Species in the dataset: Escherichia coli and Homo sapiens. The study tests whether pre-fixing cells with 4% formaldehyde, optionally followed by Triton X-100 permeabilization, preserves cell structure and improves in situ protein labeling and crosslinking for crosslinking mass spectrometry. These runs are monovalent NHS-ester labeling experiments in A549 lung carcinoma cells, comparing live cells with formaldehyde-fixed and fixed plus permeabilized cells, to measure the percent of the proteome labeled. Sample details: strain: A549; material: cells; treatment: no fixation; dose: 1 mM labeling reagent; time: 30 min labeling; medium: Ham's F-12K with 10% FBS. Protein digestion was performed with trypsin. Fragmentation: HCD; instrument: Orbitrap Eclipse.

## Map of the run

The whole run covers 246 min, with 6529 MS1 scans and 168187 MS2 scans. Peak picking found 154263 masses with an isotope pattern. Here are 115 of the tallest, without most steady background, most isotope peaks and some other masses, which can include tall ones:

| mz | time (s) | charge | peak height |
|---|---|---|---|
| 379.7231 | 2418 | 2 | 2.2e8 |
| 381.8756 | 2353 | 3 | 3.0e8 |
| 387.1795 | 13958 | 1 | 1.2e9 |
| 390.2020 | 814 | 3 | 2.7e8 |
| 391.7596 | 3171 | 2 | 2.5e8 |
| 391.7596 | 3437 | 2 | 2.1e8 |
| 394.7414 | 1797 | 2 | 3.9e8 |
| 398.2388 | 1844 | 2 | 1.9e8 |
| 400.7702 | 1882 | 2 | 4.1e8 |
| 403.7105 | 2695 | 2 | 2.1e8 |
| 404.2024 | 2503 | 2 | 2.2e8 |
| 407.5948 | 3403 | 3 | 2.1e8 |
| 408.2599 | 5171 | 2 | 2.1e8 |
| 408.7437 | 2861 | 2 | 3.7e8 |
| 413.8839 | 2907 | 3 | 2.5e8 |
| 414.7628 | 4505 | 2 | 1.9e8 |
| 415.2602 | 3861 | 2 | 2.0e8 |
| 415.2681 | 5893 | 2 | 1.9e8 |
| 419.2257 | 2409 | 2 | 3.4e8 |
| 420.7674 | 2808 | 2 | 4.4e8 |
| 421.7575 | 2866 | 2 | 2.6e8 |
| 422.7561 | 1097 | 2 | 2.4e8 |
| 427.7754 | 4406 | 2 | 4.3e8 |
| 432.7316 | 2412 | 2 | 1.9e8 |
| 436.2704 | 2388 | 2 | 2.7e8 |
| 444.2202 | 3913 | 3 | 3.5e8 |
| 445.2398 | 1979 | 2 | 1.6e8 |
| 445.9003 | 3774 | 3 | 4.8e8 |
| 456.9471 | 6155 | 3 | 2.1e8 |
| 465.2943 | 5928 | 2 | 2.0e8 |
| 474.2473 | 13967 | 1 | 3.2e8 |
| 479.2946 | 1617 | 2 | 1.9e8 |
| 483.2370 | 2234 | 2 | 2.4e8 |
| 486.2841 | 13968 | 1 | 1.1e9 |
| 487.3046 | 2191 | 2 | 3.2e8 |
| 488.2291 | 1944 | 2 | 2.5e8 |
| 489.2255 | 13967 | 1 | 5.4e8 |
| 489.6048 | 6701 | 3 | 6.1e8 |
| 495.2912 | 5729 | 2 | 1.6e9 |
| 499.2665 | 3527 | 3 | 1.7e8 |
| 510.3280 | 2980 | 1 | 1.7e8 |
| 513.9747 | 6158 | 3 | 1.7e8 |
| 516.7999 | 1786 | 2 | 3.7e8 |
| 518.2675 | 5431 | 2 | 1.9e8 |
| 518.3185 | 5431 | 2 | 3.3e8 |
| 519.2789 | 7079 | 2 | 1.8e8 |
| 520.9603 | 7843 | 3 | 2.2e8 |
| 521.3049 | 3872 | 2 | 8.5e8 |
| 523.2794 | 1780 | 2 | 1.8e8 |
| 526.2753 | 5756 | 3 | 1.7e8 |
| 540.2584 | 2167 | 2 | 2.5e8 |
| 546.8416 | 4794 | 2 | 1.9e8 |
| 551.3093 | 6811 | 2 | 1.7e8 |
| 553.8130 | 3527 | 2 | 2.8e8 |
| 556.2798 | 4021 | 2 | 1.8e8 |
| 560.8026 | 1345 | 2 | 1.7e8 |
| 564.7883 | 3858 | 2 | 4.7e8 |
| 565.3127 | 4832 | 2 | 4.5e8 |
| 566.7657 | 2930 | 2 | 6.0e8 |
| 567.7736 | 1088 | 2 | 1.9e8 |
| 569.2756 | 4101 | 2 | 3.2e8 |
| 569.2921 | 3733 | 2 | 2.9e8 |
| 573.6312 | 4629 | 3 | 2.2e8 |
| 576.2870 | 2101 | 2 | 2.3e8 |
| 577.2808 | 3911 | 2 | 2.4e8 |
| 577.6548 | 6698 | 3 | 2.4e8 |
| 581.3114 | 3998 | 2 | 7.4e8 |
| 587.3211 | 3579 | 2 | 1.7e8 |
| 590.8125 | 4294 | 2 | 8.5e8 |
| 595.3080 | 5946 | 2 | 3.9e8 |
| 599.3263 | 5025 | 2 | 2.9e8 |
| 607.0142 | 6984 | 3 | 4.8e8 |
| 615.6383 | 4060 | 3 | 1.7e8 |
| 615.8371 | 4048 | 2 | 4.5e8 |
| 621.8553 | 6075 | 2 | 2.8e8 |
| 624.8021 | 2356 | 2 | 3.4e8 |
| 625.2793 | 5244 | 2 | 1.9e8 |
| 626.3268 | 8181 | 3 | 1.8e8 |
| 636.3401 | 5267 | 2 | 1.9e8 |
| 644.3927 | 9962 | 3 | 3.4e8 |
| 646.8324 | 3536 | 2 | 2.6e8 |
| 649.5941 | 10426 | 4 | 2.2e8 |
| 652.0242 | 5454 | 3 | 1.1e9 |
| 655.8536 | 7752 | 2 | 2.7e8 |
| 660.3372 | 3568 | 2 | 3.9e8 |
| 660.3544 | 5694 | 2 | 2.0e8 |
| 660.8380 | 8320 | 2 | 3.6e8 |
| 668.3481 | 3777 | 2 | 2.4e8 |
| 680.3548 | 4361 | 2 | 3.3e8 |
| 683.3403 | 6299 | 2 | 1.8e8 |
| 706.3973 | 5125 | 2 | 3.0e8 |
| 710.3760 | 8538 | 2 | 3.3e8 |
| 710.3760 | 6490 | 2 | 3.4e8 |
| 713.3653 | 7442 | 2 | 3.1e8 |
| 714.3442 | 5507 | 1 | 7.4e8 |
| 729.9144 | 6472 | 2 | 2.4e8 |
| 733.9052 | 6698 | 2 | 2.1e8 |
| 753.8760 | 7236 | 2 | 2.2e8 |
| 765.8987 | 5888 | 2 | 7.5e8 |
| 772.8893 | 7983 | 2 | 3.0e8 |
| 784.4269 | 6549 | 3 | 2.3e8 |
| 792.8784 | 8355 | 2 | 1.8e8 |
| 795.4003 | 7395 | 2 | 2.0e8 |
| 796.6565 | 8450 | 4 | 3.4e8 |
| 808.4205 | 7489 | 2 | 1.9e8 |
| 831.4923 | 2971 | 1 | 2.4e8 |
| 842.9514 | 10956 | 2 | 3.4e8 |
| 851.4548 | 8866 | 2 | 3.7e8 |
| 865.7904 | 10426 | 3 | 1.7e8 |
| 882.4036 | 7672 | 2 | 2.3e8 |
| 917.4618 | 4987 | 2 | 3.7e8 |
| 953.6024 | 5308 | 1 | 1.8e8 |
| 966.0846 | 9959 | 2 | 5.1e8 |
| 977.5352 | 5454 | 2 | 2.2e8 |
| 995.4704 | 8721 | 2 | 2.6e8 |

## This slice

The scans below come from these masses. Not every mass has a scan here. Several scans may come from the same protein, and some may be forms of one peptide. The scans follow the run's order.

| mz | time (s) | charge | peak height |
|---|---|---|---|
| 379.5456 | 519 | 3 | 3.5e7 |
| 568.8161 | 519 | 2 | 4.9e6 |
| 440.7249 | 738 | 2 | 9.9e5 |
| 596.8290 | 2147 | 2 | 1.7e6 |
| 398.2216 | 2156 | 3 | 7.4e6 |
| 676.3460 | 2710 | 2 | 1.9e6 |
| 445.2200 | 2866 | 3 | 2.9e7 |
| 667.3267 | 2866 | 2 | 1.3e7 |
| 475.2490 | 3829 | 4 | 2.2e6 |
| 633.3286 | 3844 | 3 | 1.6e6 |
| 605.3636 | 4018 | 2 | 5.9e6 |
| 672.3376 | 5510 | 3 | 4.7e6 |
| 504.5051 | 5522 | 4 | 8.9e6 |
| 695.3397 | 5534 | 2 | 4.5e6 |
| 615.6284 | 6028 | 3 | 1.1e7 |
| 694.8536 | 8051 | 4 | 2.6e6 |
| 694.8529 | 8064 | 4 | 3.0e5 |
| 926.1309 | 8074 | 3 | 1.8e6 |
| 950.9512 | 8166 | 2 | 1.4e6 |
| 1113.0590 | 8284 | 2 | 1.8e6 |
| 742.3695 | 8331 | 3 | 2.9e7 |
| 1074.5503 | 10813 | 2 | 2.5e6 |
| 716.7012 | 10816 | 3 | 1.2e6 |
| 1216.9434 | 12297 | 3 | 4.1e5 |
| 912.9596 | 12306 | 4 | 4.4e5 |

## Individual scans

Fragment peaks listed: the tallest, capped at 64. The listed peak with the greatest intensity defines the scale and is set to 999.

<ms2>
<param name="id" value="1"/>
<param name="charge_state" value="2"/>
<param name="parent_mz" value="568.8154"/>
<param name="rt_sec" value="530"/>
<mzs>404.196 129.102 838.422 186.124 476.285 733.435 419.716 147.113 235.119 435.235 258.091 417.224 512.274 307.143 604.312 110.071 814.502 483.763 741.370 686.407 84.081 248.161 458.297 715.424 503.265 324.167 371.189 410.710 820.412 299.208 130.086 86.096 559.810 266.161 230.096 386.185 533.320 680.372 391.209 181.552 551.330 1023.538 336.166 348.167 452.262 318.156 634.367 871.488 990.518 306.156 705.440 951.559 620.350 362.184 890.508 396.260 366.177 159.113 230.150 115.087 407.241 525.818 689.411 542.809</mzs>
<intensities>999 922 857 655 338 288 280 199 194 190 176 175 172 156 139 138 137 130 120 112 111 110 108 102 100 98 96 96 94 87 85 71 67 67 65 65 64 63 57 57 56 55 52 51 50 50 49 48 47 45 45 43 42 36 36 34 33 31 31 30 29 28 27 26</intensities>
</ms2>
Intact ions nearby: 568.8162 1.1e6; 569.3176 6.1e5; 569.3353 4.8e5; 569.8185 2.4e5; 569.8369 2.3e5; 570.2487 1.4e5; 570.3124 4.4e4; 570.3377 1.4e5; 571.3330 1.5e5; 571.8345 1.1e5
ID: IGKPHTVPC(cam)K (confidence 99%)
Source protein: Small ribosomal subunit protein uS5 (RPS2, P15880)
Fragment ions:
m/z 84.081: imm K-17
m/z 86.096: imm L/I
m/z 110.071: imm H
m/z 129.102: y1-18
m/z 130.086: y1-17
m/z 147.113: y1
m/z 186.124: GK internal
m/z 230.096: PC(cam)-28 internal
m/z 235.119: PH internal
m/z 258.091: PC(cam) internal
m/z 299.208: b3
m/z 307.143: y2
m/z 318.156: PHT-18 internal
m/z 336.166: PHT internal
m/z 362.184: y6-18^2
m/z 371.189: y6^2
m/z 386.185: y3-18
m/z 396.260: b4
m/z 404.196: y3
m/z 410.710: y7-18^2
m/z 419.716: y7^2
m/z 435.235: PHTV internal
m/z 483.763: y8^2
m/z 503.265: y4
m/z 512.274: y9^2
m/z 533.320: b5
m/z 559.810: precursor-18^2
m/z 604.312: y5
m/z 634.367: b6
m/z 705.440: a7
m/z 715.424: b7-18
m/z 733.435: b7
m/z 741.370: y6
m/z 820.412: y7-18
m/z 838.422: y7
m/z 990.518: b9
m/z 1023.538: y9
Another precursor seems to contribute: SVHKVEPITK (2+), giving y2 248.161, b3 324.167, b4 452.262, y4 458.297, b5 551.330, b6 680.372, y6 686.407, y7 814.502, b8 890.508, y8 951.559

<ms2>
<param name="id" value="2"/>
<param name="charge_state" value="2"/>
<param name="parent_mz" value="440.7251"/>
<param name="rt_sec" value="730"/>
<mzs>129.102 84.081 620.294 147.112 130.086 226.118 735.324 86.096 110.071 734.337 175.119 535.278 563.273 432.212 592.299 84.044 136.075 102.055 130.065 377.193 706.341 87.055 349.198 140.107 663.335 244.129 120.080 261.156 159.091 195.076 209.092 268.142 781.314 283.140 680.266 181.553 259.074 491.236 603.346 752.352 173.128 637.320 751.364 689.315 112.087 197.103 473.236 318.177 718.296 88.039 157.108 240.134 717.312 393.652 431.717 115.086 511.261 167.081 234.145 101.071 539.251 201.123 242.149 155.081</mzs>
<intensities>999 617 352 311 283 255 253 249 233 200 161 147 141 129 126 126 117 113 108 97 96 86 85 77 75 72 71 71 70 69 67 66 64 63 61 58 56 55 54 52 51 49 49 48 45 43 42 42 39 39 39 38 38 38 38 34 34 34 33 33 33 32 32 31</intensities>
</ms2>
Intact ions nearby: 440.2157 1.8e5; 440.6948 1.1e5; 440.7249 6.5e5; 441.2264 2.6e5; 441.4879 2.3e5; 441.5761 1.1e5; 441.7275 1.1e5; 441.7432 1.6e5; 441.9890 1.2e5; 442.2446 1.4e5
ID: RGYWGNK (confidence 99%)
Source protein: Small ribosomal subunit protein uS5 (RPS2, P15880)
Fragment ions:
m/z 84.081: imm K-17
m/z 87.055: imm N
m/z 112.087: imm R-17
m/z 129.102: y1-18
m/z 130.086: y1-17
m/z 136.075: imm Y
m/z 147.112: y1
m/z 159.091: imm W
m/z 197.103: b2-17
m/z 244.129: y2-17
m/z 261.156: y2
m/z 318.177: y3
m/z 349.198: a3
m/z 377.193: b3
m/z 431.717: precursor-18^2
m/z 432.212: precursor-17^2
m/z 535.278: a4
m/z 563.273: b4
m/z 592.299: a5
m/z 620.294: b5
m/z 706.341: a6
m/z 717.312: b6-17
m/z 734.337: b6

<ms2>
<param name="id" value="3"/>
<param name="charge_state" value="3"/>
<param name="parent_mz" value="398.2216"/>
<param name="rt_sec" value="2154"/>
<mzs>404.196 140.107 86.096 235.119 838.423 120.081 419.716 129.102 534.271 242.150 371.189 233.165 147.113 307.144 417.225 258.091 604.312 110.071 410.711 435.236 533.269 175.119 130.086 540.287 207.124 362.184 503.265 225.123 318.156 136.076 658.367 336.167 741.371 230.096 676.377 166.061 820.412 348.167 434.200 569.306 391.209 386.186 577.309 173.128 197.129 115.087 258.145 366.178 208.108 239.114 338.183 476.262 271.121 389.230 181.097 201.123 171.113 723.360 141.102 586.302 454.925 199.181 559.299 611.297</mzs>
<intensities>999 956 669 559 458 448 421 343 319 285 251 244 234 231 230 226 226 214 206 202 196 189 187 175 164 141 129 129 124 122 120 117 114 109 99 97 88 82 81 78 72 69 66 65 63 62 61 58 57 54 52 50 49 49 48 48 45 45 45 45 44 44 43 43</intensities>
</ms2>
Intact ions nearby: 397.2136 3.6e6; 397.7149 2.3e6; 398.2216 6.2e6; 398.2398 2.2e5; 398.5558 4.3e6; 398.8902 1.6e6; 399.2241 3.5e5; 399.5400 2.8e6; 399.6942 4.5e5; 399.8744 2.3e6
Relative to scan 1, the neutral mass is about 56.03 Da heavier. The peaks in common include that scan's y2, y3, y4, y5, y6, y6^2, y7 and y7^2. Moved by the same mass, divided by the ion's charge: scan 1's y9^2 to 540.287.
ID: IGK(prop)PHTVPC(cam)K (confidence 90%)
Source protein: Small ribosomal subunit protein uS5 (RPS2, P15880)
Fragment ions:
m/z 86.096: imm L/I
m/z 110.071: imm H
m/z 129.102: y1-18
m/z 130.086: y1-17
m/z 147.113: y1
m/z 171.113: b2
m/z 173.128: TV-28 internal
m/z 197.129: VP internal
m/z 201.123: TV internal
m/z 207.124: PH-28 internal
m/z 230.096: PC(cam)-28 internal
m/z 235.119: PH internal
m/z 239.114: HT internal
m/z 242.150: GK(prop) internal
m/z 258.091: PC(cam) internal
m/z 307.144: y2
m/z 318.156: PHT-18 internal
m/z 336.167: PHT internal
m/z 338.183: HTV internal
m/z 362.184: y6-18^2
m/z 371.189: y6^2
m/z 386.186: y3-18
m/z 404.196: y3
m/z 410.711: y7-18^2
m/z 419.716: y7^2
m/z 435.236: PHTV internal
m/z 476.262: GK(prop)PH internal
m/z 503.265: y4
m/z 540.287: y9^2
m/z 586.302: y5-18
m/z 604.312: y5
m/z 723.360: y6-18
m/z 741.371: y6
m/z 820.412: y7-18
m/z 838.423: y7

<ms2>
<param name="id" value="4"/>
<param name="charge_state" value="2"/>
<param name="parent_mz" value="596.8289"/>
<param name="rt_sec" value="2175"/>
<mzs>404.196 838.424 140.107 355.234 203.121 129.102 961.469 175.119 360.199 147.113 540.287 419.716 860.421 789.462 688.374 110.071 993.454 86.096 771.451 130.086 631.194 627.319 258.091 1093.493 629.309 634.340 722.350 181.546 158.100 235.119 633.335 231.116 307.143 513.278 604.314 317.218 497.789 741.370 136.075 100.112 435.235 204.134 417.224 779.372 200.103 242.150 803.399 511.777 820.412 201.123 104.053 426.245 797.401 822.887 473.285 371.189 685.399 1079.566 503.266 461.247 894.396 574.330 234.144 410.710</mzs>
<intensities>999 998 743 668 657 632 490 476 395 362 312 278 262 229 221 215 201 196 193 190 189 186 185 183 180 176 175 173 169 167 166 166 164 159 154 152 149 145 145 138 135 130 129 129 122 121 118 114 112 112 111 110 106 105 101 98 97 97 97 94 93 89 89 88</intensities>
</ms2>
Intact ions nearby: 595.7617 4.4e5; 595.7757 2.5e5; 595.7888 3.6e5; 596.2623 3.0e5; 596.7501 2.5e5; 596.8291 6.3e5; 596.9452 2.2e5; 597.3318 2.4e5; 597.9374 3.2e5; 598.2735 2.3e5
The same neutral mass as scan 3, in a different charge state and at about the same time. Recurring here: that scan's y3, y4, y5, y6, y6^2, y7, y7^2 and y9^2.
ID: IGK(prop)PHTVPC(cam)K (confidence 90%)
Source protein: Small ribosomal subunit protein uS5 (RPS2, P15880)
Fragment ions:
m/z 86.096: imm L/I
m/z 110.071: imm H
m/z 129.102: y1-18
m/z 130.086: y1-17
m/z 147.113: y1
m/z 307.143: y2
m/z 355.234: b3
m/z 371.189: y6^2
m/z 404.196: y3
m/z 410.710: y7-18^2
m/z 419.716: y7^2
m/z 435.235: PHTV internal
m/z 503.266: y4
m/z 511.777: y8^2
m/z 540.287: y9^2
m/z 604.314: y5
m/z 741.370: y6
m/z 771.451: b7-18
m/z 789.462: b7
m/z 820.412: y7-18
m/z 838.424: y7
m/z 1079.566: y9

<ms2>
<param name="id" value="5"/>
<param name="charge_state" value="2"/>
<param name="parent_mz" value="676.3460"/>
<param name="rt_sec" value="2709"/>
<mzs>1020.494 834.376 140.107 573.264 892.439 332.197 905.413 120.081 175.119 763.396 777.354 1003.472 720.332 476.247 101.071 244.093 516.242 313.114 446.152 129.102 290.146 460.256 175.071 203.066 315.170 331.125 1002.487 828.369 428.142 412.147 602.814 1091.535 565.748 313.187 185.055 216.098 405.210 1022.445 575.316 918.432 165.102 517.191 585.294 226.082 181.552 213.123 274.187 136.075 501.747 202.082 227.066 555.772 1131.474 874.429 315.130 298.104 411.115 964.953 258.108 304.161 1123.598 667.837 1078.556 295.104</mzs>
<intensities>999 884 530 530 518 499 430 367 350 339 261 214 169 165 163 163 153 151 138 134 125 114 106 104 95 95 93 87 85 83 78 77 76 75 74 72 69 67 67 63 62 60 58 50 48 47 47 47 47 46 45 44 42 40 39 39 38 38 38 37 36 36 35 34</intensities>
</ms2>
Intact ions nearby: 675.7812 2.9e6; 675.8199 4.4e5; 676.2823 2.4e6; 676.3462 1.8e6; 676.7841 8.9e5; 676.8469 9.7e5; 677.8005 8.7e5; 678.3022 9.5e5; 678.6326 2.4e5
ID: FK(prop)QESTVATER (confidence 90%)
Source protein: Pinin (PNN, Q9H307)
Fragment ions:
m/z 101.071: imm Q
m/z 120.081: imm F
m/z 175.119: y1
m/z 258.108: QE internal
m/z 304.161: y2
m/z 313.187: K(prop)Q internal
m/z 315.170: b2-17
m/z 332.197: b2
m/z 405.210: y3
m/z 460.256: b3
m/z 476.247: y4
m/z 501.747: y9-18^2
m/z 575.316: y5
m/z 602.814: y10^2
m/z 667.837: precursor-17^2
m/z 763.396: y7
m/z 874.429: y8-18
m/z 892.439: y8
m/z 1002.487: y9-18
m/z 1003.472: y9-17
m/z 1020.494: y9

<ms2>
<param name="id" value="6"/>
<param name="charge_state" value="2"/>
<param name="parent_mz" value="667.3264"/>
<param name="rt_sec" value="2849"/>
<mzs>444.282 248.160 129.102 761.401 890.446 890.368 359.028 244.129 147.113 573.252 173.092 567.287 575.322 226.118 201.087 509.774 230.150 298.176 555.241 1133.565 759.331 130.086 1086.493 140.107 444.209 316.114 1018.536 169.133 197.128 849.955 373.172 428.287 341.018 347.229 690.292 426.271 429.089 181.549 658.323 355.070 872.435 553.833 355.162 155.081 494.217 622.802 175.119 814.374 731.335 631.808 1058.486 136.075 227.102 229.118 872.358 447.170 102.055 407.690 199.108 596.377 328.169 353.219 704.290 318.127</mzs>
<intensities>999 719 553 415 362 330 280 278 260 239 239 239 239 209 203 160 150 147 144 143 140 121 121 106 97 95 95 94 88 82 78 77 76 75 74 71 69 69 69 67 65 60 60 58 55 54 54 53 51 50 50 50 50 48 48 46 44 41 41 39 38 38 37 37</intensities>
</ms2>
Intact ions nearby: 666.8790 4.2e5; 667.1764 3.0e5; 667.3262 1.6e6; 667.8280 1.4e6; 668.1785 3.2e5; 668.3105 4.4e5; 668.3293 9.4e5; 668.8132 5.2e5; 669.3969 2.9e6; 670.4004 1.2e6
ID: AEDKEWMPVTK (confidence 99%)
Source protein: Small ribosomal subunit protein uS5 (RPS2, P15880)
Fragment ions:
m/z 102.055: imm E
m/z 129.102: y1-18
m/z 130.086: y1-17
m/z 147.113: y1
m/z 169.133: PV-28 internal
m/z 173.092: a2
m/z 197.128: PV internal
m/z 201.087: b2
m/z 230.150: y2-18
m/z 244.129: DK internal
m/z 248.160: y2
m/z 298.176: PVT internal
m/z 316.114: b3
m/z 318.127: WM internal
m/z 328.169: MPV internal
m/z 347.229: y3
m/z 355.162: EDK-18 internal
m/z 373.172: EDK internal
m/z 426.271: y4-18
m/z 444.209: b4
m/z 444.282: y4
m/z 447.170: EWM internal
m/z 494.217: b8^2
m/z 509.774: y8^2
m/z 555.241: b5-18
m/z 567.287: y9^2
m/z 573.252: b5
m/z 575.322: y5
m/z 622.802: y10-18^2
m/z 631.808: y10^2
m/z 658.323: precursor-18^2
m/z 731.335: a6
m/z 759.331: b6
m/z 761.401: y6
m/z 872.358: b7-18
m/z 872.435: y7-18
m/z 890.368: b7
m/z 890.446: y7
m/z 1018.536: y8
m/z 1086.493: b9
m/z 1133.565: y9

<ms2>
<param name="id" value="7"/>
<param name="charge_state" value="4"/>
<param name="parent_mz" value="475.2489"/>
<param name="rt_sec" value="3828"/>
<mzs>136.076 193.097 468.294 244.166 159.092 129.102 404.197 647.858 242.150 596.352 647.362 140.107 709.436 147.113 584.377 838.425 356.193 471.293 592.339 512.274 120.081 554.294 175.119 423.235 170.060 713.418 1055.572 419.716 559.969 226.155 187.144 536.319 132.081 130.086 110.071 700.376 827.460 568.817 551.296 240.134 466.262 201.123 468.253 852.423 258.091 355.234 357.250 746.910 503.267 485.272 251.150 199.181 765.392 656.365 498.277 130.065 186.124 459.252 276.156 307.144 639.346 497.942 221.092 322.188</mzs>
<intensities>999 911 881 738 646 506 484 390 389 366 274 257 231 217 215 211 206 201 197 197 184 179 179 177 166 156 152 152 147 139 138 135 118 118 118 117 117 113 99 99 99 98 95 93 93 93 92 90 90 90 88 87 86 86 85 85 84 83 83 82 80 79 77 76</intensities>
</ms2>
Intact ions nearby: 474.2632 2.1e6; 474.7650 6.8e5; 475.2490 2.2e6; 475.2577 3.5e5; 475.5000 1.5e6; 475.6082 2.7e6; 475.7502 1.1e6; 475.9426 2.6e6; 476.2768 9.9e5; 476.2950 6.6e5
Against scan 4, this peptide measures about 705.32 Da heavier. Shared peaks include that scan's y1, y2, y3, y4, y7 and y7^2.
ID: GYWGNK(prop)IGKPHTVPC(cam)K (confidence 85%)
Source protein: Small ribosomal subunit protein uS5 (RPS2, P15880)
Fragment ions:
m/z 110.071: imm H
m/z 129.102: y1-18
m/z 130.086: y1-17
m/z 136.076: imm Y
m/z 147.113: y1
m/z 159.092: imm W
m/z 193.097: a2
m/z 221.092: b2
m/z 307.144: y2
m/z 355.234: K(prop)IG internal
m/z 356.193: GNK(prop) internal
m/z 404.197: y3
m/z 419.716: y7^2
m/z 497.942: y13^3
m/z 498.277: y13^3 iso1
m/z 503.267: y4
m/z 512.274: y9^2
m/z 559.969: y14^3
m/z 568.817: y10^2
m/z 838.425: y7

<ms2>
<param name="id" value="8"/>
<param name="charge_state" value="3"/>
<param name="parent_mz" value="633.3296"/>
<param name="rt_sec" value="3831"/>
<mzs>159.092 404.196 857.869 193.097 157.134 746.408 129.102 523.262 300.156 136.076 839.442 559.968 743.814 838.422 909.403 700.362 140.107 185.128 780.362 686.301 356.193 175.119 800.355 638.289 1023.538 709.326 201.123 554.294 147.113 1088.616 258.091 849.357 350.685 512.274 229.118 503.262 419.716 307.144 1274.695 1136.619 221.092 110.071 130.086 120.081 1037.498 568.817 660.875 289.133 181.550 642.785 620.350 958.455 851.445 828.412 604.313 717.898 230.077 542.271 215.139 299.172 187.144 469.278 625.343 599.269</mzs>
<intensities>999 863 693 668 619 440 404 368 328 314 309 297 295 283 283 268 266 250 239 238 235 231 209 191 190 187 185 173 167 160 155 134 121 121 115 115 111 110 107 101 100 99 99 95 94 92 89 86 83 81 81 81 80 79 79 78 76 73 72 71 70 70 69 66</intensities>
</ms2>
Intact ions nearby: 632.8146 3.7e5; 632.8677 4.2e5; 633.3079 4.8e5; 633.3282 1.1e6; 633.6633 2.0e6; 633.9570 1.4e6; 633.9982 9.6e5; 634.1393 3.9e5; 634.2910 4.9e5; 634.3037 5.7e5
The same neutral mass as scan 7, at another charge and at about the same time. Recurring here: scan 7's y2, y3, y4, y7, y7^2, y9^2, y10^2 and y14^3.
ID: GYWGNK(prop)IGKPHTVPC(cam)K (confidence 90%)
Source protein: Small ribosomal subunit protein uS5 (RPS2, P15880)
Fragment ions:
m/z 110.071: imm H
m/z 129.102: y1-18
m/z 130.086: y1-17
m/z 136.076: imm Y
m/z 147.113: y1
m/z 159.092: imm W
m/z 193.097: a2
m/z 201.123: TV internal
m/z 221.092: b2
m/z 258.091: PC(cam) internal
m/z 289.133: y2-18
m/z 299.172: NK(prop) internal
m/z 307.144: y2
m/z 356.193: GNK(prop) internal
m/z 404.196: y3
m/z 419.716: y7^2
m/z 469.278: GNK(prop)I internal
m/z 503.262: y4
m/z 512.274: y9^2
m/z 542.271: WGNK(prop) internal
m/z 559.968: y14^3
m/z 568.817: y10^2
m/z 604.313: y5
m/z 660.875: y11^2
m/z 717.898: y12^2
m/z 746.408: y13^2
m/z 838.422: y7
m/z 839.442: y14^2
m/z 1023.538: y9
m/z 1136.619: y10

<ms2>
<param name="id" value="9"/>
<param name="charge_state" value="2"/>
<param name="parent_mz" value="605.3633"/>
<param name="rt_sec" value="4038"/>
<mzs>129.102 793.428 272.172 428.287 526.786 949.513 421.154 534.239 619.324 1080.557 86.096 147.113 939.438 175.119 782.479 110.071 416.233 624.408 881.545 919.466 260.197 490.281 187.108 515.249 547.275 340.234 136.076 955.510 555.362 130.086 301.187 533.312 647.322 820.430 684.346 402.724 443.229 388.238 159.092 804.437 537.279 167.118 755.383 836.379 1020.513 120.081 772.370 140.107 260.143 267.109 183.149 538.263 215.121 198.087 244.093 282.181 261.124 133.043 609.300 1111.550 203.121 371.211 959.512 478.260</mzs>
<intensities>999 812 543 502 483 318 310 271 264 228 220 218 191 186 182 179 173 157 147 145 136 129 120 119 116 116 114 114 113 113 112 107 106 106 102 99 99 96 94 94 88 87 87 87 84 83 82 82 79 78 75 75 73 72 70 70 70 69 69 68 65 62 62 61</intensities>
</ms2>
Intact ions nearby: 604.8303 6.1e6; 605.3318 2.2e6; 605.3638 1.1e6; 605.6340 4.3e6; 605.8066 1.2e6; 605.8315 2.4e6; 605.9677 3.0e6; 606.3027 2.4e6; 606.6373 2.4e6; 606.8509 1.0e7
ID: GTGIVSAPVPK(prop)K (confidence 40%)
Source protein: Small ribosomal subunit protein uS5 (RPS2, P15880), if the peptide is right
Fragment ions:
m/z 86.096: imm L/I
m/z 129.102: y1-18
m/z 130.086: y1-17
m/z 147.113: y1
m/z 198.087: b3-18
m/z 428.287: y3
m/z 624.408: y5
m/z 782.479: y7
m/z 881.545: y8

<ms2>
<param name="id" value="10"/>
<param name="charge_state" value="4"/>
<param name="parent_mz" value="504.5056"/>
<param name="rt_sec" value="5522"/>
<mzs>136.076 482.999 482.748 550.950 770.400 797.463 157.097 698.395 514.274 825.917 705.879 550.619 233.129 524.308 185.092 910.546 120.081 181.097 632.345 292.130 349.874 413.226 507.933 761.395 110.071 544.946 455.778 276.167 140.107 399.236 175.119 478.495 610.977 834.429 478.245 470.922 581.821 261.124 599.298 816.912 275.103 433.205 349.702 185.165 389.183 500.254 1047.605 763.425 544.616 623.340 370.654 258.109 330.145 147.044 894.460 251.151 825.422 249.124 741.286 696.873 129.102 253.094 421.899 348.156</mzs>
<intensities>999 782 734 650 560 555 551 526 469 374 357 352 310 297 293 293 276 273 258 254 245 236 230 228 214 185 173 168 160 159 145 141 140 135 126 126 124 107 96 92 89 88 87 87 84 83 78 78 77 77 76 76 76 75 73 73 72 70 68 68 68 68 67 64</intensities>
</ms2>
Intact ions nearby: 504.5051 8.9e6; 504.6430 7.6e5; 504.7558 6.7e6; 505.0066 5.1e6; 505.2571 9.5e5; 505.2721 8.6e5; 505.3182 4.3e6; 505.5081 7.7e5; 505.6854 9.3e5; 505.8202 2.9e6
ID: SPYQEFTDHLVK(prop)THTR (confidence 90%)
Source protein: Small ribosomal subunit protein uS5 (RPS2, P15880)
Fragment ions:
m/z 110.071: imm H
m/z 120.081: imm F
m/z 136.076: imm Y
m/z 157.097: a2
m/z 175.119: y1
m/z 185.092: b2
m/z 233.129: PY-28 internal
m/z 249.124: FT internal
m/z 251.151: HL internal
m/z 253.094: DH internal
m/z 258.109: QE internal
m/z 261.124: PY internal
m/z 276.167: y2
m/z 292.130: YQ internal
m/z 330.145: b3-18
m/z 348.156: b3
m/z 349.702: y5^2
m/z 349.874: y8^3
m/z 389.183: PYQ internal
m/z 399.236: y6^2
m/z 413.226: y3
m/z 421.899: y10^3
m/z 455.778: y7^2
m/z 470.922: y11^3
m/z 482.748: y15^4
m/z 482.999: y15^4 iso1
m/z 500.254: precursor-17^4
m/z 514.274: y4
m/z 524.308: y8^2
m/z 581.821: y9^2
m/z 610.977: y14^3
m/z 623.340: y10-18^2
m/z 632.345: y10^2
m/z 696.873: y11-18^2
m/z 698.395: y5
m/z 705.879: y11^2
m/z 761.395: y12-18^2
m/z 770.400: y12^2
m/z 797.463: y6
m/z 825.422: y13-18^2
m/z 825.917: y13-17^2
m/z 834.429: y13^2
m/z 910.546: y7
m/z 1047.605: y8

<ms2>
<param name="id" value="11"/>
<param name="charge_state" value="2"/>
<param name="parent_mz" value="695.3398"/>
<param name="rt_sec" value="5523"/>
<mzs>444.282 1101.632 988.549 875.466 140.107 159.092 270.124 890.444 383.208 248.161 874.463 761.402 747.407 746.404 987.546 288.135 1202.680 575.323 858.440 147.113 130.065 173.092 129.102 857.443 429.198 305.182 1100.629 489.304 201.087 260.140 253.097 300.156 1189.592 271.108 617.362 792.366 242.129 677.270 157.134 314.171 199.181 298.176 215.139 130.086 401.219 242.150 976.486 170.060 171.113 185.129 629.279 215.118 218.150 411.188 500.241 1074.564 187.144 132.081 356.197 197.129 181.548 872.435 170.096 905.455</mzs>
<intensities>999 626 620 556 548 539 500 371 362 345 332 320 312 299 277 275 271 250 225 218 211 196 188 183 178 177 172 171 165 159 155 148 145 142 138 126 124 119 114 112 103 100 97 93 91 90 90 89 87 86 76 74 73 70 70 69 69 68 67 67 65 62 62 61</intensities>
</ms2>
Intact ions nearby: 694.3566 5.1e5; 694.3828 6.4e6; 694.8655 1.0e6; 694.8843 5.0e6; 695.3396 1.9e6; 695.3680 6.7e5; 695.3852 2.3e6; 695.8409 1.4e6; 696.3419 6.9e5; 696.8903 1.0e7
Relative to scan 6, the neutral mass is about 56.03 Da heavier. The peaks in common include that scan's b2, y1, y2, y4, y5, y6 and y7. Shifted by that mass: that scan's b4 to 500.241, b5 to 629.279, y8 to 1074.564, y9 to 1189.592.
ID: AEDK(prop)EWMPVTK (confidence 90%)
Source protein: Small ribosomal subunit protein uS5 (RPS2, P15880)
Fragment ions:
m/z 129.102: y1-18
m/z 130.086: y1-17
m/z 147.113: y1
m/z 159.092: imm W
m/z 173.092: a2
m/z 201.087: b2
m/z 248.161: y2
m/z 298.176: PVT internal
m/z 411.188: EDK(prop)-18 internal
m/z 429.198: EDK(prop) internal
m/z 444.282: y4
m/z 500.241: b4
m/z 575.323: y5
m/z 629.279: b5
m/z 761.402: y6
m/z 872.435: y7-18
m/z 890.444: y7
m/z 1074.564: y8
m/z 1189.592: y9

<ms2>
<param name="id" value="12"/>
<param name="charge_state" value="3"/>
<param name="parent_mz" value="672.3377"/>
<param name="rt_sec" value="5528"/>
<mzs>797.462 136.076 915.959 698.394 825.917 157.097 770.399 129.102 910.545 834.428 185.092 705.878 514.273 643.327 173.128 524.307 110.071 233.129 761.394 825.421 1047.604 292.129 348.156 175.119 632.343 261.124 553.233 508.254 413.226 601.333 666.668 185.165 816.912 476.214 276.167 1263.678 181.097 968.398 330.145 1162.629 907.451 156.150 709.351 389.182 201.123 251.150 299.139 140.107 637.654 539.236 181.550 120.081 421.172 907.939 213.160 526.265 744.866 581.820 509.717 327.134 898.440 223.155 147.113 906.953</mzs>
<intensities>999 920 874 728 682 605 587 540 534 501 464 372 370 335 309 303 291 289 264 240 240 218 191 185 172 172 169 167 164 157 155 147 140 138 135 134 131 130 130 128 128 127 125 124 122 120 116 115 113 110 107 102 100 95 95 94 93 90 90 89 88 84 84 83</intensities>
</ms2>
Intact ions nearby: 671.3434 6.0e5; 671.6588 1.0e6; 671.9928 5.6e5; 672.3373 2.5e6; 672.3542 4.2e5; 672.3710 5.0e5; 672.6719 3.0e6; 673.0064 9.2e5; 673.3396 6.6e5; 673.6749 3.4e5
The same neutral mass as scan 10, in a different charge state and at about the same time. Shared peaks include that scan's y7, y8, y8^2, y9^2, y10^2, y11^2, y12^2 and y13^2.
ID: SPYQEFTDHLVK(prop)THTR (confidence 90%)
Source protein: Small ribosomal subunit protein uS5 (RPS2, P15880)
Fragment ions:
m/z 110.071: imm H
m/z 120.081: imm F
m/z 136.076: imm Y
m/z 157.097: a2
m/z 175.119: y1
m/z 185.092: b2
m/z 185.165: LV-28 internal
m/z 213.160: LV internal
m/z 223.155: HL-28 internal
m/z 233.129: PY-28 internal
m/z 251.150: HL internal
m/z 261.124: PY internal
m/z 276.167: y2
m/z 292.129: YQ internal
m/z 330.145: b3-18
m/z 348.156: b3
m/z 389.182: PYQ internal
m/z 413.226: y3
m/z 421.172: YQE internal
m/z 476.214: b4
m/z 514.273: y4
m/z 524.307: y8^2
m/z 553.233: b9^2
m/z 581.820: y9^2
m/z 632.343: y10^2
m/z 643.327: y15^3
m/z 666.668: precursor-17^3
m/z 698.394: y5
m/z 705.878: y11^2
m/z 761.394: y12-18^2
m/z 770.399: y12^2
m/z 797.462: y6
m/z 825.421: y13-18^2
m/z 825.917: y13-17^2
m/z 834.428: y13^2
m/z 906.953: y14-18^2
m/z 907.451: y14-17^2
m/z 910.545: y7
m/z 915.959: y14^2
m/z 968.398: b8
m/z 1047.604: y8
m/z 1162.629: y9
m/z 1263.678: y10

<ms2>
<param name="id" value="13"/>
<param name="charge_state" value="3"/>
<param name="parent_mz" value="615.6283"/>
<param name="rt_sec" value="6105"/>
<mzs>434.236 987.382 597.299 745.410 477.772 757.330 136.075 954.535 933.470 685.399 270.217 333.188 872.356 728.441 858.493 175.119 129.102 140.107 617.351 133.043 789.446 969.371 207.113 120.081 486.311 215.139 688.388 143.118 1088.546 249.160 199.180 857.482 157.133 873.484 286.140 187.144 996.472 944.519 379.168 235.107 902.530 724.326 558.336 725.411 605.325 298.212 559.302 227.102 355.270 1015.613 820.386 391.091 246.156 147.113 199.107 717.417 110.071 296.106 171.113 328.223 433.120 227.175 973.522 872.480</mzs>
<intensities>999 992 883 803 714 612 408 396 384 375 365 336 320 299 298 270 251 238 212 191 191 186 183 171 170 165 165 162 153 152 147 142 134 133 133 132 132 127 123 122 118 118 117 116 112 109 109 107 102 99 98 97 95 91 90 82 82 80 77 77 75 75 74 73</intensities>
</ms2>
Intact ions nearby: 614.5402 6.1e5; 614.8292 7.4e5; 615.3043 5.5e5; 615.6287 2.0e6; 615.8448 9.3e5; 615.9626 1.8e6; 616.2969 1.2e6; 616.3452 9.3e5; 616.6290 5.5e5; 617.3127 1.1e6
ID: KLLMMAGIDDC(cam)YTSAR (confidence 99%)
Source protein: Small ribosomal subunit protein uS5 (RPS2, P15880)
Fragment ions:
m/z 133.043: imm C(cam)
m/z 136.075: imm Y
m/z 143.118: GI-28 internal
m/z 171.113: GI internal
m/z 175.119: y1
m/z 199.180: LL-28 internal
m/z 227.175: LL internal
m/z 246.156: y2
m/z 286.140: GID internal
m/z 333.188: y3
m/z 355.270: b3
m/z 379.168: y6^2
m/z 391.091: DDC(cam) internal
m/z 434.236: y4
m/z 486.311: b4
m/z 597.299: y5
m/z 617.351: b5
m/z 688.388: b6
m/z 717.417: a7
m/z 745.410: b7
m/z 757.330: y6
m/z 858.493: b8
m/z 872.356: y7
m/z 969.371: y8-18
m/z 973.522: b9
m/z 987.382: y8
m/z 1088.546: b10

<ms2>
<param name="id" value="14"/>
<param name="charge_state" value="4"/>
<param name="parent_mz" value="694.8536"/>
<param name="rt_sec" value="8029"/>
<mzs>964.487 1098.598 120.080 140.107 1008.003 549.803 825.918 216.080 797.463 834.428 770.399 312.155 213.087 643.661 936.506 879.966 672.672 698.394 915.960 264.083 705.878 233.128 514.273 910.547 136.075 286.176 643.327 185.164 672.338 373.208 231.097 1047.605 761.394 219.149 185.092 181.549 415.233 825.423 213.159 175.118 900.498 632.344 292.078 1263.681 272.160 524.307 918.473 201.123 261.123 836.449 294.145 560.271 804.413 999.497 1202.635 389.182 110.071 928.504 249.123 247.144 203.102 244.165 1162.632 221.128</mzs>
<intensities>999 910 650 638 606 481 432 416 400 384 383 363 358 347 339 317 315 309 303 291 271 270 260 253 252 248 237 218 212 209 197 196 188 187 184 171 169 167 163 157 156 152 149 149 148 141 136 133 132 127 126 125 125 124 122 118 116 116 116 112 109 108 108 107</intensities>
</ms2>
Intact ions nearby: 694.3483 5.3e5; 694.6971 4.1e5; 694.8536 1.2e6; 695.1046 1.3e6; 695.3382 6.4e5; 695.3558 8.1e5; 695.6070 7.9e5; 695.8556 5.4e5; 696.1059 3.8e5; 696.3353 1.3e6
Relative to scan 10, this peptide measures about 761.39 Da heavier. Recurring here: that scan's y6, y7, y8, y8^2, y10^2, y11^2, y12^2 and y13^2.
ID: ETVFTK(prop)SPYQEFTDHLVK(prop)THTR (confidence 90%)
Source protein: Small ribosomal subunit protein uS5 (RPS2, P15880)
Fragment ions:
m/z 110.071: imm H
m/z 120.080: imm F
m/z 136.075: imm Y
m/z 175.118: y1
m/z 185.092: SP internal
m/z 185.164: LV-28 internal
m/z 201.123: TV internal
m/z 203.102: a2
m/z 213.087: b2-18
m/z 213.159: LV internal
m/z 219.149: VF-28 internal
m/z 221.128: FT-28 internal
m/z 231.097: b2
m/z 233.128: PY-28 internal
m/z 244.165: K(prop)S-28 internal
m/z 247.144: VF internal
m/z 249.123: FT internal
m/z 261.123: PY internal
m/z 272.160: K(prop)S internal
m/z 286.176: TK(prop) internal
m/z 312.155: b3-18
m/z 373.208: TK(prop)S internal
m/z 389.182: PYQ internal
m/z 514.273: y4
m/z 524.307: y8^2
m/z 560.271: b5-18
m/z 632.344: y10^2
m/z 643.327: y15^3
m/z 643.661: y15^3 iso1
m/z 672.338: y16^3
m/z 672.672: y16^3 iso1
m/z 698.394: y5
m/z 705.878: y11^2
m/z 761.394: y12-18^2
m/z 770.399: y12^2
m/z 797.463: y6
m/z 825.423: y13-18^2
m/z 825.918: y13-17^2
m/z 834.428: y13^2
m/z 910.547: y7
m/z 915.960: y14^2
m/z 964.487: y15^2
m/z 999.497: y16-17^2
m/z 1008.003: y16^2
m/z 1047.605: y8
m/z 1162.632: y9
m/z 1263.681: y10

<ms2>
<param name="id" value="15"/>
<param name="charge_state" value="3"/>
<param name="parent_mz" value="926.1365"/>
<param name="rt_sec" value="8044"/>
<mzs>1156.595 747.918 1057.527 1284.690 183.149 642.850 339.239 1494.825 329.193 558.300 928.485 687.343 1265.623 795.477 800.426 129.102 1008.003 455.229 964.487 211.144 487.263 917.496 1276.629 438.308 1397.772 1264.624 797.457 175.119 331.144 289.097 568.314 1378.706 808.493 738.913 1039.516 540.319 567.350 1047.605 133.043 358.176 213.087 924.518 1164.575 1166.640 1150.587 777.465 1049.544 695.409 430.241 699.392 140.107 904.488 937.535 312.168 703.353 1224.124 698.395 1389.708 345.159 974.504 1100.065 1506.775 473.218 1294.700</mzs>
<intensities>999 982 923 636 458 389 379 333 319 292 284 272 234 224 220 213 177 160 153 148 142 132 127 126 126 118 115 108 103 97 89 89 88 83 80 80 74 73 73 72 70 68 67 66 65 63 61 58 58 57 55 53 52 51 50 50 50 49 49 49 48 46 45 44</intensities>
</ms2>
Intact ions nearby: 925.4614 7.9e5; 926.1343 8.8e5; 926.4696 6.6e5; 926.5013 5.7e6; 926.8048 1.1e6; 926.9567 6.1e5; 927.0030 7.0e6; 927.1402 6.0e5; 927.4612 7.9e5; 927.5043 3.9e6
ID: ETVFTK(prop)SPYQEFTDHLVK(prop)THTR (confidence 40%)
Source protein: Small ribosomal subunit protein uS5 (RPS2, P15880), if the peptide is right
Fragment ions:
m/z 175.119: y1
m/z 213.087: b2-18
m/z 698.395: y5
m/z 797.457: y6
m/z 928.485: b8-18
m/z 964.487: y15^2
m/z 1008.003: y16^2
m/z 1047.605: y8
m/z 1100.065: y17^2
m/z 1150.587: y18^2
m/z 1224.124: y19^2

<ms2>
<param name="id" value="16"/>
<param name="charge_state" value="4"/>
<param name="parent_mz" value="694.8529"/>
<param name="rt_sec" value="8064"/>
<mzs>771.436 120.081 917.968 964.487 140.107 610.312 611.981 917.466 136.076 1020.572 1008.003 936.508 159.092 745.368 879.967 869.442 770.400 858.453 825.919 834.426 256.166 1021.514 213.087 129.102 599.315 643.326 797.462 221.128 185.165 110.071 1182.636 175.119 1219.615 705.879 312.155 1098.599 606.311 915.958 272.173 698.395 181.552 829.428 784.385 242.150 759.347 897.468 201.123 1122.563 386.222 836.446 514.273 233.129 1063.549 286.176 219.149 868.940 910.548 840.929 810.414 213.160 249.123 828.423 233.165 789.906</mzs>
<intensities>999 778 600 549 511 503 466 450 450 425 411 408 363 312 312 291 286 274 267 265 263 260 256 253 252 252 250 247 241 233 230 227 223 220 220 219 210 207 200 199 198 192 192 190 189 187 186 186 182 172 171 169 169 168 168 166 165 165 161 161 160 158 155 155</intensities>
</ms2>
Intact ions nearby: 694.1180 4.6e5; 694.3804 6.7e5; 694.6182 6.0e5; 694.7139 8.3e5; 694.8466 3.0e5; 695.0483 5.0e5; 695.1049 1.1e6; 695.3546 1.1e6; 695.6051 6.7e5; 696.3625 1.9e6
The same precursor as scan 14. Shared peaks include that scan's y7, y11^2, y12^2, y13^2, y14^2, y15^2, y15^3 and y16^2.
ID: ETVFTK(prop)SPYQEFTDHLVK(prop)THTR (confidence 85%)
Source protein: Small ribosomal subunit protein uS5 (RPS2, P15880)
Fragment ions:
m/z 110.071: imm H
m/z 120.081: imm F
m/z 136.076: imm Y
m/z 175.119: y1
m/z 213.087: b2-18
m/z 312.155: b3-18
m/z 514.273: y4
m/z 643.326: y15^3
m/z 698.395: y5
m/z 705.879: y11^2
m/z 770.400: y12^2
m/z 797.462: y6
m/z 825.919: y13-17^2
m/z 834.426: y13^2
m/z 910.548: y7
m/z 915.958: y14^2
m/z 964.487: y15^2
m/z 1008.003: y16^2

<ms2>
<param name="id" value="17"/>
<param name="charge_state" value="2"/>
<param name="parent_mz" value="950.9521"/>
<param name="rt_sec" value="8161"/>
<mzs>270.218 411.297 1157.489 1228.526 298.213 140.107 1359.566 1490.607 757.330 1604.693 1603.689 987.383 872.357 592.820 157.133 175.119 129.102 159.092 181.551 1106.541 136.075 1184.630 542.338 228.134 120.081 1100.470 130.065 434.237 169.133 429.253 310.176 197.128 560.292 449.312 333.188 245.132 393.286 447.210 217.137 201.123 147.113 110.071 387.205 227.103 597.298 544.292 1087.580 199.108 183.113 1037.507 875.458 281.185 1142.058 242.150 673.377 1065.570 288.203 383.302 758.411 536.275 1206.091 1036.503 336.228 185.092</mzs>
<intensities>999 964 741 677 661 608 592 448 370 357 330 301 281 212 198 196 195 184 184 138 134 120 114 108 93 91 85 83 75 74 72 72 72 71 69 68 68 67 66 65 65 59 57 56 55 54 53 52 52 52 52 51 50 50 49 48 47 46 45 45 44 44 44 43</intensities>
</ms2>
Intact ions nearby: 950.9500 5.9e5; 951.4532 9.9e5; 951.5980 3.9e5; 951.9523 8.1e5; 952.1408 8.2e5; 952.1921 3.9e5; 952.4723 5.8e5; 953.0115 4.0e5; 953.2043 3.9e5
Compared with scan 13, the neutral mass is about 56.03 Da heavier. Recurring here: that scan's y1, y3, y4, y5, y6, y7 and y8. Shifted by that mass: that scan's b3 to 411.297, b4 to 542.338, b5 to 673.377.
ID: K(prop)LLMMAGIDDC(cam)YTSAR (confidence 80%)
Source protein: Small ribosomal subunit protein uS5 (RPS2, P15880), if the peptide is right
Fragment ions:
m/z 136.075: imm Y
m/z 157.133: a1
m/z 175.119: y1
m/z 217.137: LM-28 internal
m/z 242.150: AGI internal
m/z 245.132: LM internal
m/z 270.218: a2
m/z 281.185: b2-17
m/z 298.213: b2
m/z 333.188: y3
m/z 383.302: a3
m/z 393.286: b3-18
m/z 411.297: b3
m/z 434.237: y4
m/z 447.210: LMMA internal
m/z 542.338: b4
m/z 597.298: y5
m/z 673.377: b5
m/z 757.330: y6
m/z 872.357: y7
m/z 987.383: y8
m/z 1100.470: y9
m/z 1157.489: y10
m/z 1228.526: y11
m/z 1359.566: y12
m/z 1490.607: y13
m/z 1603.689: y14
m/z 1604.693: y14 iso1

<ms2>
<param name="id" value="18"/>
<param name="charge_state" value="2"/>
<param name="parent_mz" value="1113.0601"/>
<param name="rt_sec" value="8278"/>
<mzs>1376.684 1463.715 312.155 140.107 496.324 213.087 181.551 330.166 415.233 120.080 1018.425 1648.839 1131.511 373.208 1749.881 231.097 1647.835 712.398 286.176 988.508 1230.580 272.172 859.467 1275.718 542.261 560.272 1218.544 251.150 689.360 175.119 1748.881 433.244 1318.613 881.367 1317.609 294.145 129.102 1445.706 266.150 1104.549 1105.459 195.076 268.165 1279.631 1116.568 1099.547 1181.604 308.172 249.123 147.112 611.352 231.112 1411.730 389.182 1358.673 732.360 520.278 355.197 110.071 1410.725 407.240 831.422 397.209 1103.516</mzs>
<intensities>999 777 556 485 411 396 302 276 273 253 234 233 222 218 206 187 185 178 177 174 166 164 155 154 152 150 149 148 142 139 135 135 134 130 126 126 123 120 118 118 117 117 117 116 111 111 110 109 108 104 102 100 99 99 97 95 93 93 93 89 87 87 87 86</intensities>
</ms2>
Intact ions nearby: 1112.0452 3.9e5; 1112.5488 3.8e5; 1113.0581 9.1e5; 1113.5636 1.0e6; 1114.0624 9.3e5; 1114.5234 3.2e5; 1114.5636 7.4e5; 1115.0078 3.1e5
Against scan 14, the neutral mass is about 551.28 Da lighter. The peaks in common include scan 14's b2. Shifted by that mass, divided by the ion's charge: that scan's y5 to 147.112 (y1 here), y8 to 496.324 (y4 here), y9 to 611.352 (y5 here), y10 to 712.398 (y6 here), y16^2 to 732.360 (y12^2 here).
ID: ETVFTK(prop)SPYQEFTDHLVK (confidence 90%)
Source protein: Small ribosomal subunit protein uS5 (RPS2, P15880)
Fragment ions:
m/z 110.071: imm H
m/z 120.080: imm F
m/z 129.102: y1-18
m/z 147.112: y1
m/z 213.087: b2-18
m/z 231.097: b2
m/z 231.112: FT-18 internal
m/z 249.123: FT internal
m/z 251.150: HL internal
m/z 268.165: TK(prop)-18 internal
m/z 286.176: TK(prop) internal
m/z 312.155: b3-18
m/z 330.166: b3
m/z 355.197: TK(prop)S-18 internal
m/z 373.208: TK(prop)S internal
m/z 389.182: PYQ internal
m/z 415.233: FTK(prop)-18 internal
m/z 433.244: FTK(prop) internal
m/z 496.324: y4
m/z 520.278: FTK(prop)S internal
m/z 560.272: b5-18
m/z 611.352: y5
m/z 712.398: y6
m/z 732.360: y12^2
m/z 831.422: b7-18
m/z 859.467: y7
m/z 988.508: y8
m/z 1099.547: y9-17
m/z 1104.549: precursor-17^2
m/z 1116.568: y9
m/z 1279.631: y10
m/z 1358.673: y11-18
m/z 1376.684: y11
m/z 1445.706: y12-18
m/z 1463.715: y12
m/z 1647.835: y13
m/z 1648.839: y13 iso1
m/z 1748.881: y14
m/z 1749.881: y14 iso1

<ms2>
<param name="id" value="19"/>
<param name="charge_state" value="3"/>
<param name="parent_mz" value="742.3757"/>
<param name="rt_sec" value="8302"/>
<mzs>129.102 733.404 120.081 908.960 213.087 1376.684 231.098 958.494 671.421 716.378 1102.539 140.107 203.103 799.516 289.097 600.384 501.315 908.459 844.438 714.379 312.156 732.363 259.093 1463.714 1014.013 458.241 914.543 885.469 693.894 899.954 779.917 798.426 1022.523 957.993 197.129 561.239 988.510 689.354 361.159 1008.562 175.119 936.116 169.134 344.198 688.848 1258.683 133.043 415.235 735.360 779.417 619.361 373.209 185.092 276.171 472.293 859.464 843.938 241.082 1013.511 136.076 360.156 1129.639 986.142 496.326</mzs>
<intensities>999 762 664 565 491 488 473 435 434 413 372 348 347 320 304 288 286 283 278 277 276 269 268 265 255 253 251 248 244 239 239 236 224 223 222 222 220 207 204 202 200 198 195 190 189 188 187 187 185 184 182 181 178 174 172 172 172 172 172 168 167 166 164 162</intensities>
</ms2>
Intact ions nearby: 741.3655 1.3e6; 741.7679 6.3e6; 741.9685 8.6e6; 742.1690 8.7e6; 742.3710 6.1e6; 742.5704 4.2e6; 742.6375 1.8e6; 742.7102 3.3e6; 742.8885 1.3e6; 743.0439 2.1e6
ID: ETVFTK(prop)SPYQEFTDHLVK (confidence 40%)
Source protein: Small ribosomal subunit protein uS5 (RPS2, P15880), if the peptide is right
Fragment ions:
m/z 120.081: imm F
m/z 129.102: y1-18
m/z 136.076: imm Y
m/z 203.103: a2
m/z 213.087: b2-18
m/z 231.098: b2
m/z 312.156: b3-18
m/z 373.209: TK(prop)S internal
m/z 496.326: y4
m/z 688.848: y11^2
m/z 689.354: y11^2 iso1
m/z 732.363: y12^2
m/z 859.464: y7
m/z 988.510: y8
m/z 1376.684: y11
m/z 1463.714: y12

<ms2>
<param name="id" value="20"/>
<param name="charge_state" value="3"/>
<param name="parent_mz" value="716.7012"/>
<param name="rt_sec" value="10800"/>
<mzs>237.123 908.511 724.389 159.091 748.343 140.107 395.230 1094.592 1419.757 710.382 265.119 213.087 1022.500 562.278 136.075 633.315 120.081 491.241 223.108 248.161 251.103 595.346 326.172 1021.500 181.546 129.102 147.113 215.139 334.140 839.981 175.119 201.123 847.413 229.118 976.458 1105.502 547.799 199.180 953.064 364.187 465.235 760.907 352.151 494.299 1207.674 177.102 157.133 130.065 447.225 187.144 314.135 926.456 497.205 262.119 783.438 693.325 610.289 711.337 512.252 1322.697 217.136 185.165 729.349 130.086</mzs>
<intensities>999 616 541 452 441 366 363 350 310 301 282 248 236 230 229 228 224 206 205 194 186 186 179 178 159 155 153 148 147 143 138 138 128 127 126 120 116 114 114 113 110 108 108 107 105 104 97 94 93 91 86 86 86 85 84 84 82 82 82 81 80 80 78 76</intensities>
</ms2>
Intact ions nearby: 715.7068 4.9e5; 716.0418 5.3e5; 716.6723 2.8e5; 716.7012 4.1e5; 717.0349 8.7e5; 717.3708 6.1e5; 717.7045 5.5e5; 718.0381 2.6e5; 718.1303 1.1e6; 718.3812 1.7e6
ID: TYSYLTPDLWK(prop)ETVFTK (confidence 90%)
Source protein: Small ribosomal subunit protein uS5 (RPS2, P15880)
Fragment ions:
m/z 120.081: imm F
m/z 129.102: y1-18
m/z 130.086: y1-17
m/z 136.075: imm Y
m/z 147.113: y1
m/z 159.091: imm W
m/z 187.144: LT-28 internal
m/z 201.123: TV internal
m/z 213.087: PD internal
m/z 215.139: LT internal
m/z 223.108: YS-28 internal
m/z 229.118: DL internal
m/z 237.123: a2
m/z 248.161: y2
m/z 251.103: YS internal
m/z 265.119: b2
m/z 314.135: TPD internal
m/z 326.172: PDL internal
m/z 334.140: b3-18
m/z 352.151: b3
m/z 364.187: SYL internal
m/z 395.230: y3
m/z 465.235: SYLT internal
m/z 494.299: y4
m/z 497.205: b4-18
m/z 512.252: PDLW internal
m/z 547.799: y8^2
m/z 595.346: y5
m/z 610.289: b5-18
m/z 710.382: y11^2
m/z 711.337: b6-18
m/z 724.389: y6
m/z 729.349: b6
m/z 760.907: y12^2
m/z 908.511: y7
m/z 1094.592: y8
m/z 1207.674: y9
m/z 1322.697: y10
m/z 1419.757: y11

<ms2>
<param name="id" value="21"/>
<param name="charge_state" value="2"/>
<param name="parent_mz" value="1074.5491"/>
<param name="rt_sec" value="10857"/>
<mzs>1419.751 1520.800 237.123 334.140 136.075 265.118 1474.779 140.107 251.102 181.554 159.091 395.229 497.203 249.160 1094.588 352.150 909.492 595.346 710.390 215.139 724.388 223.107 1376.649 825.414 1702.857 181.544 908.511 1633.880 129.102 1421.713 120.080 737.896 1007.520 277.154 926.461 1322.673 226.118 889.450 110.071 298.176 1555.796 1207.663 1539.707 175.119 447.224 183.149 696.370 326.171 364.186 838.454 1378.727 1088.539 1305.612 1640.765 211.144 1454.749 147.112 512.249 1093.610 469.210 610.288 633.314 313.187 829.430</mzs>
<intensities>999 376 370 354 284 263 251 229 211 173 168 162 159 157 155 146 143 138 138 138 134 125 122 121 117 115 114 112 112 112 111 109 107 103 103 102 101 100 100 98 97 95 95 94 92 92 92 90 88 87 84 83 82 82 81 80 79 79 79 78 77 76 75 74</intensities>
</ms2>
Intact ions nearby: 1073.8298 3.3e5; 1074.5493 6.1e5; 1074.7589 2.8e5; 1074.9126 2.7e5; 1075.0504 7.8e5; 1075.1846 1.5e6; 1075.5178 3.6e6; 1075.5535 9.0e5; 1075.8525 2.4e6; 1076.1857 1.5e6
The same neutral mass as scan 20, at another charge. The peaks in common include that scan's y1, y3, y5, y6, y7, y8, y9 and y11.
ID: TYSYLTPDLWK(prop)ETVFTK (confidence 90%)
Source protein: Small ribosomal subunit protein uS5 (RPS2, P15880)
Fragment ions:
m/z 120.080: imm F
m/z 129.102: y1-18
m/z 136.075: imm Y
m/z 147.112: y1
m/z 159.091: imm W
m/z 215.139: LT internal
m/z 223.107: YS-28 internal
m/z 237.123: a2
m/z 249.160: YL-28 internal
m/z 251.102: YS internal
m/z 265.118: b2
m/z 277.154: YL internal
m/z 326.171: PDL internal
m/z 334.140: b3-18
m/z 352.150: b3
m/z 364.186: SYL internal
m/z 395.229: y3
m/z 497.203: b4-18
m/z 512.249: PDLW internal
m/z 595.346: y5
m/z 610.288: b5-18
m/z 696.370: PDLWK(prop) internal
m/z 724.388: y6
m/z 825.414: PDLWK(prop)E internal
m/z 908.511: y7
m/z 1094.588: y8
m/z 1207.663: y9
m/z 1419.751: y11
m/z 1520.800: y12
m/z 1633.880: y13

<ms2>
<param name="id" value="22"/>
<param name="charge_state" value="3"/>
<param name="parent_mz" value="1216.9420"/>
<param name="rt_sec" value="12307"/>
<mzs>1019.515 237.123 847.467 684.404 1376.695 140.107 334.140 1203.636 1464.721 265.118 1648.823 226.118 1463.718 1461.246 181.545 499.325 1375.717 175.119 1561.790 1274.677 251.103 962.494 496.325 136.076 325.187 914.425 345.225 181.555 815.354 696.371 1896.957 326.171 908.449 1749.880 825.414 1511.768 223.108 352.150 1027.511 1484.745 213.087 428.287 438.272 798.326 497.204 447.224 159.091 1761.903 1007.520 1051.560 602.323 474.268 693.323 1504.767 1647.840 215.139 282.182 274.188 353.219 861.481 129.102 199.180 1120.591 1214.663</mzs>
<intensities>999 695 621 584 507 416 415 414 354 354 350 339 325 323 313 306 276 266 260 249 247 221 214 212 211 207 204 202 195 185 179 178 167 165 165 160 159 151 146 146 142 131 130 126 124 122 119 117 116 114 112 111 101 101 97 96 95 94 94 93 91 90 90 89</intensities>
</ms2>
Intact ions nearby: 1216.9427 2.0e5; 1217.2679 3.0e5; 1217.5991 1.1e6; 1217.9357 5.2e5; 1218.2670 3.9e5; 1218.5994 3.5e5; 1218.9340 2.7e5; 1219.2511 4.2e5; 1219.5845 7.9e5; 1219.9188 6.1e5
ID: TYSYLTPDLWK(prop)ETVFTK(prop)SPYQEFTDHLVK (confidence 35%)
Source protein: Small ribosomal subunit protein uS5 (RPS2, P15880), if the peptide is right
Fragment ions:
m/z 129.102: y1-18
m/z 136.076: imm Y
m/z 159.091: imm W
m/z 237.123: a2
m/z 265.118: b2
m/z 326.171: PDL internal
m/z 334.140: b3-18
m/z 352.150: b3
m/z 496.325: y4
m/z 497.204: b4-18
m/z 696.371: PDLWK(prop) internal
m/z 825.414: PDLWK(prop)E internal
m/z 1376.695: y11
m/z 1463.718: y12
m/z 1464.721: y12 iso1
m/z 1647.840: y13

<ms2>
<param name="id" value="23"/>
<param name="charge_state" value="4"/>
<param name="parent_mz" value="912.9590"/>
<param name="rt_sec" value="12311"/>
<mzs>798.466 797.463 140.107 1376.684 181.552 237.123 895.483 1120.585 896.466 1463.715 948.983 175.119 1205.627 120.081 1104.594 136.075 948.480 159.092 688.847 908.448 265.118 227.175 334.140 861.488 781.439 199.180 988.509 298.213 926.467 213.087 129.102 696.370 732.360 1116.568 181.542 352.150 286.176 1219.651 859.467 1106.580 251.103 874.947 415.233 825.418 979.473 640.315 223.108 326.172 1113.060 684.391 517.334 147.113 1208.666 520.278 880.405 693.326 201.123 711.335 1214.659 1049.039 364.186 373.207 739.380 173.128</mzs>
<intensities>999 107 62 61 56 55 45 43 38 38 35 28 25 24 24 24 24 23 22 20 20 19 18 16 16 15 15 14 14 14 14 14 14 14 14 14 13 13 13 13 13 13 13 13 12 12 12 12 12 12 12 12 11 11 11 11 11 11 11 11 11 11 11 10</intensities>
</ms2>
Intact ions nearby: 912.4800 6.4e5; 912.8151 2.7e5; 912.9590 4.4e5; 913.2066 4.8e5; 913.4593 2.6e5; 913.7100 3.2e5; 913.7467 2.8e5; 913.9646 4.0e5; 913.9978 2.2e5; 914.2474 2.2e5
ID: TYSYLTPDLWK(prop)ETVFTK(prop)SPYQEFTDHLVK (confidence 35%)
Source protein: Small ribosomal subunit protein uS5 (RPS2, P15880), if the peptide is right
Fragment ions:
m/z 120.081: imm F
m/z 129.102: y1-18
m/z 136.075: imm Y
m/z 147.113: y1
m/z 159.092: imm W
m/z 237.123: a2
m/z 265.118: b2
m/z 334.140: b3-18
m/z 352.150: b3
m/z 640.315: y10^2
m/z 688.847: y11^2
m/z 711.335: b6-18
m/z 732.360: y12^2
m/z 859.467: y7
m/z 874.947: y14^2
m/z 908.448: precursor-18^4
m/z 948.480: y15^2
m/z 948.983: y15^2 iso1
m/z 988.509: y8
m/z 1113.060: y18^2
m/z 1116.568: y9
m/z 1376.684: y11
m/z 1463.715: y12

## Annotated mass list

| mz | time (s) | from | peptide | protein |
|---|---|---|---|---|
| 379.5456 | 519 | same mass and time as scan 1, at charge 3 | IGKPHTVPC(cam)K | RPS2 |
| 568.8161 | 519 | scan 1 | IGKPHTVPC(cam)K | RPS2 |
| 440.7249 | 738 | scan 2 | RGYWGNK | RPS2 |
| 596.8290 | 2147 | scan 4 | IGK(prop)PHTVPC(cam)K | RPS2 |
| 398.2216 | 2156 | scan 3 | IGK(prop)PHTVPC(cam)K | RPS2 |
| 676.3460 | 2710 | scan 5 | FK(prop)QESTVATER | PNN |
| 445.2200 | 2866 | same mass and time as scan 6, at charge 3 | AEDKEWMPVTK | RPS2 |
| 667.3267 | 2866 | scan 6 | AEDKEWMPVTK | RPS2 |
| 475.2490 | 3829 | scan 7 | GYWGNK(prop)IGKPHTVPC(cam)K | RPS2 |
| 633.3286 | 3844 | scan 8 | GYWGNK(prop)IGKPHTVPC(cam)K | RPS2 |
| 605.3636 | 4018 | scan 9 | GTGIVSAPVPK(prop)K (only a guess) | RPS2, if the peptide is right |
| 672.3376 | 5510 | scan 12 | SPYQEFTDHLVK(prop)THTR | RPS2 |
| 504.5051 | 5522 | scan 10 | SPYQEFTDHLVK(prop)THTR | RPS2 |
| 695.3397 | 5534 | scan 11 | AEDK(prop)EWMPVTK | RPS2 |
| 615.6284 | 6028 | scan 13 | KLLMMAGIDDC(cam)YTSAR | RPS2 |
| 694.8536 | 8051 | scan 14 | ETVFTK(prop)SPYQEFTDHLVK(prop)THTR | RPS2 |
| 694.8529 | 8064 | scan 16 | ETVFTK(prop)SPYQEFTDHLVK(prop)THTR | RPS2 |
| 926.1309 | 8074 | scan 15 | ETVFTK(prop)SPYQEFTDHLVK(prop)THTR (only a guess) | RPS2, if the peptide is right |
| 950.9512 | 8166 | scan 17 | K(prop)LLMMAGIDDC(cam)YTSAR (uncertain) | RPS2, if the peptide is right |
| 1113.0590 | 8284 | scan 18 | ETVFTK(prop)SPYQEFTDHLVK | RPS2 |
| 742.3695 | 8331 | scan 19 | ETVFTK(prop)SPYQEFTDHLVK (only a guess) | RPS2, if the peptide is right |
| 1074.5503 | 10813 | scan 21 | TYSYLTPDLWK(prop)ETVFTK | RPS2 |
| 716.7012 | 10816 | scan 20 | TYSYLTPDLWK(prop)ETVFTK | RPS2 |
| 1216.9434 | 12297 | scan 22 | TYSYLTPDLWK(prop)ETVFTK(prop)SPYQEFTDHLVK (only a guess) | RPS2, if the peptide is right |
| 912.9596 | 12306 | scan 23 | TYSYLTPDLWK(prop)ETVFTK(prop)SPYQEFTDHLVK (only a guess) | RPS2, if the peptide is right |

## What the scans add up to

- Scans 1, 2, 3, 4, 6, 7, 8, 10, 11, 12, 13, 14, 16, 18, 20 and 21: 9 peptides of Small ribosomal subunit protein uS5 (RPS2, P15880). These scans cover residues 55-65, 167-183, 212-227 and 247-279 of its 293 residues. Scans 9, 15, 17, 19, 22 and 23 may belong here too.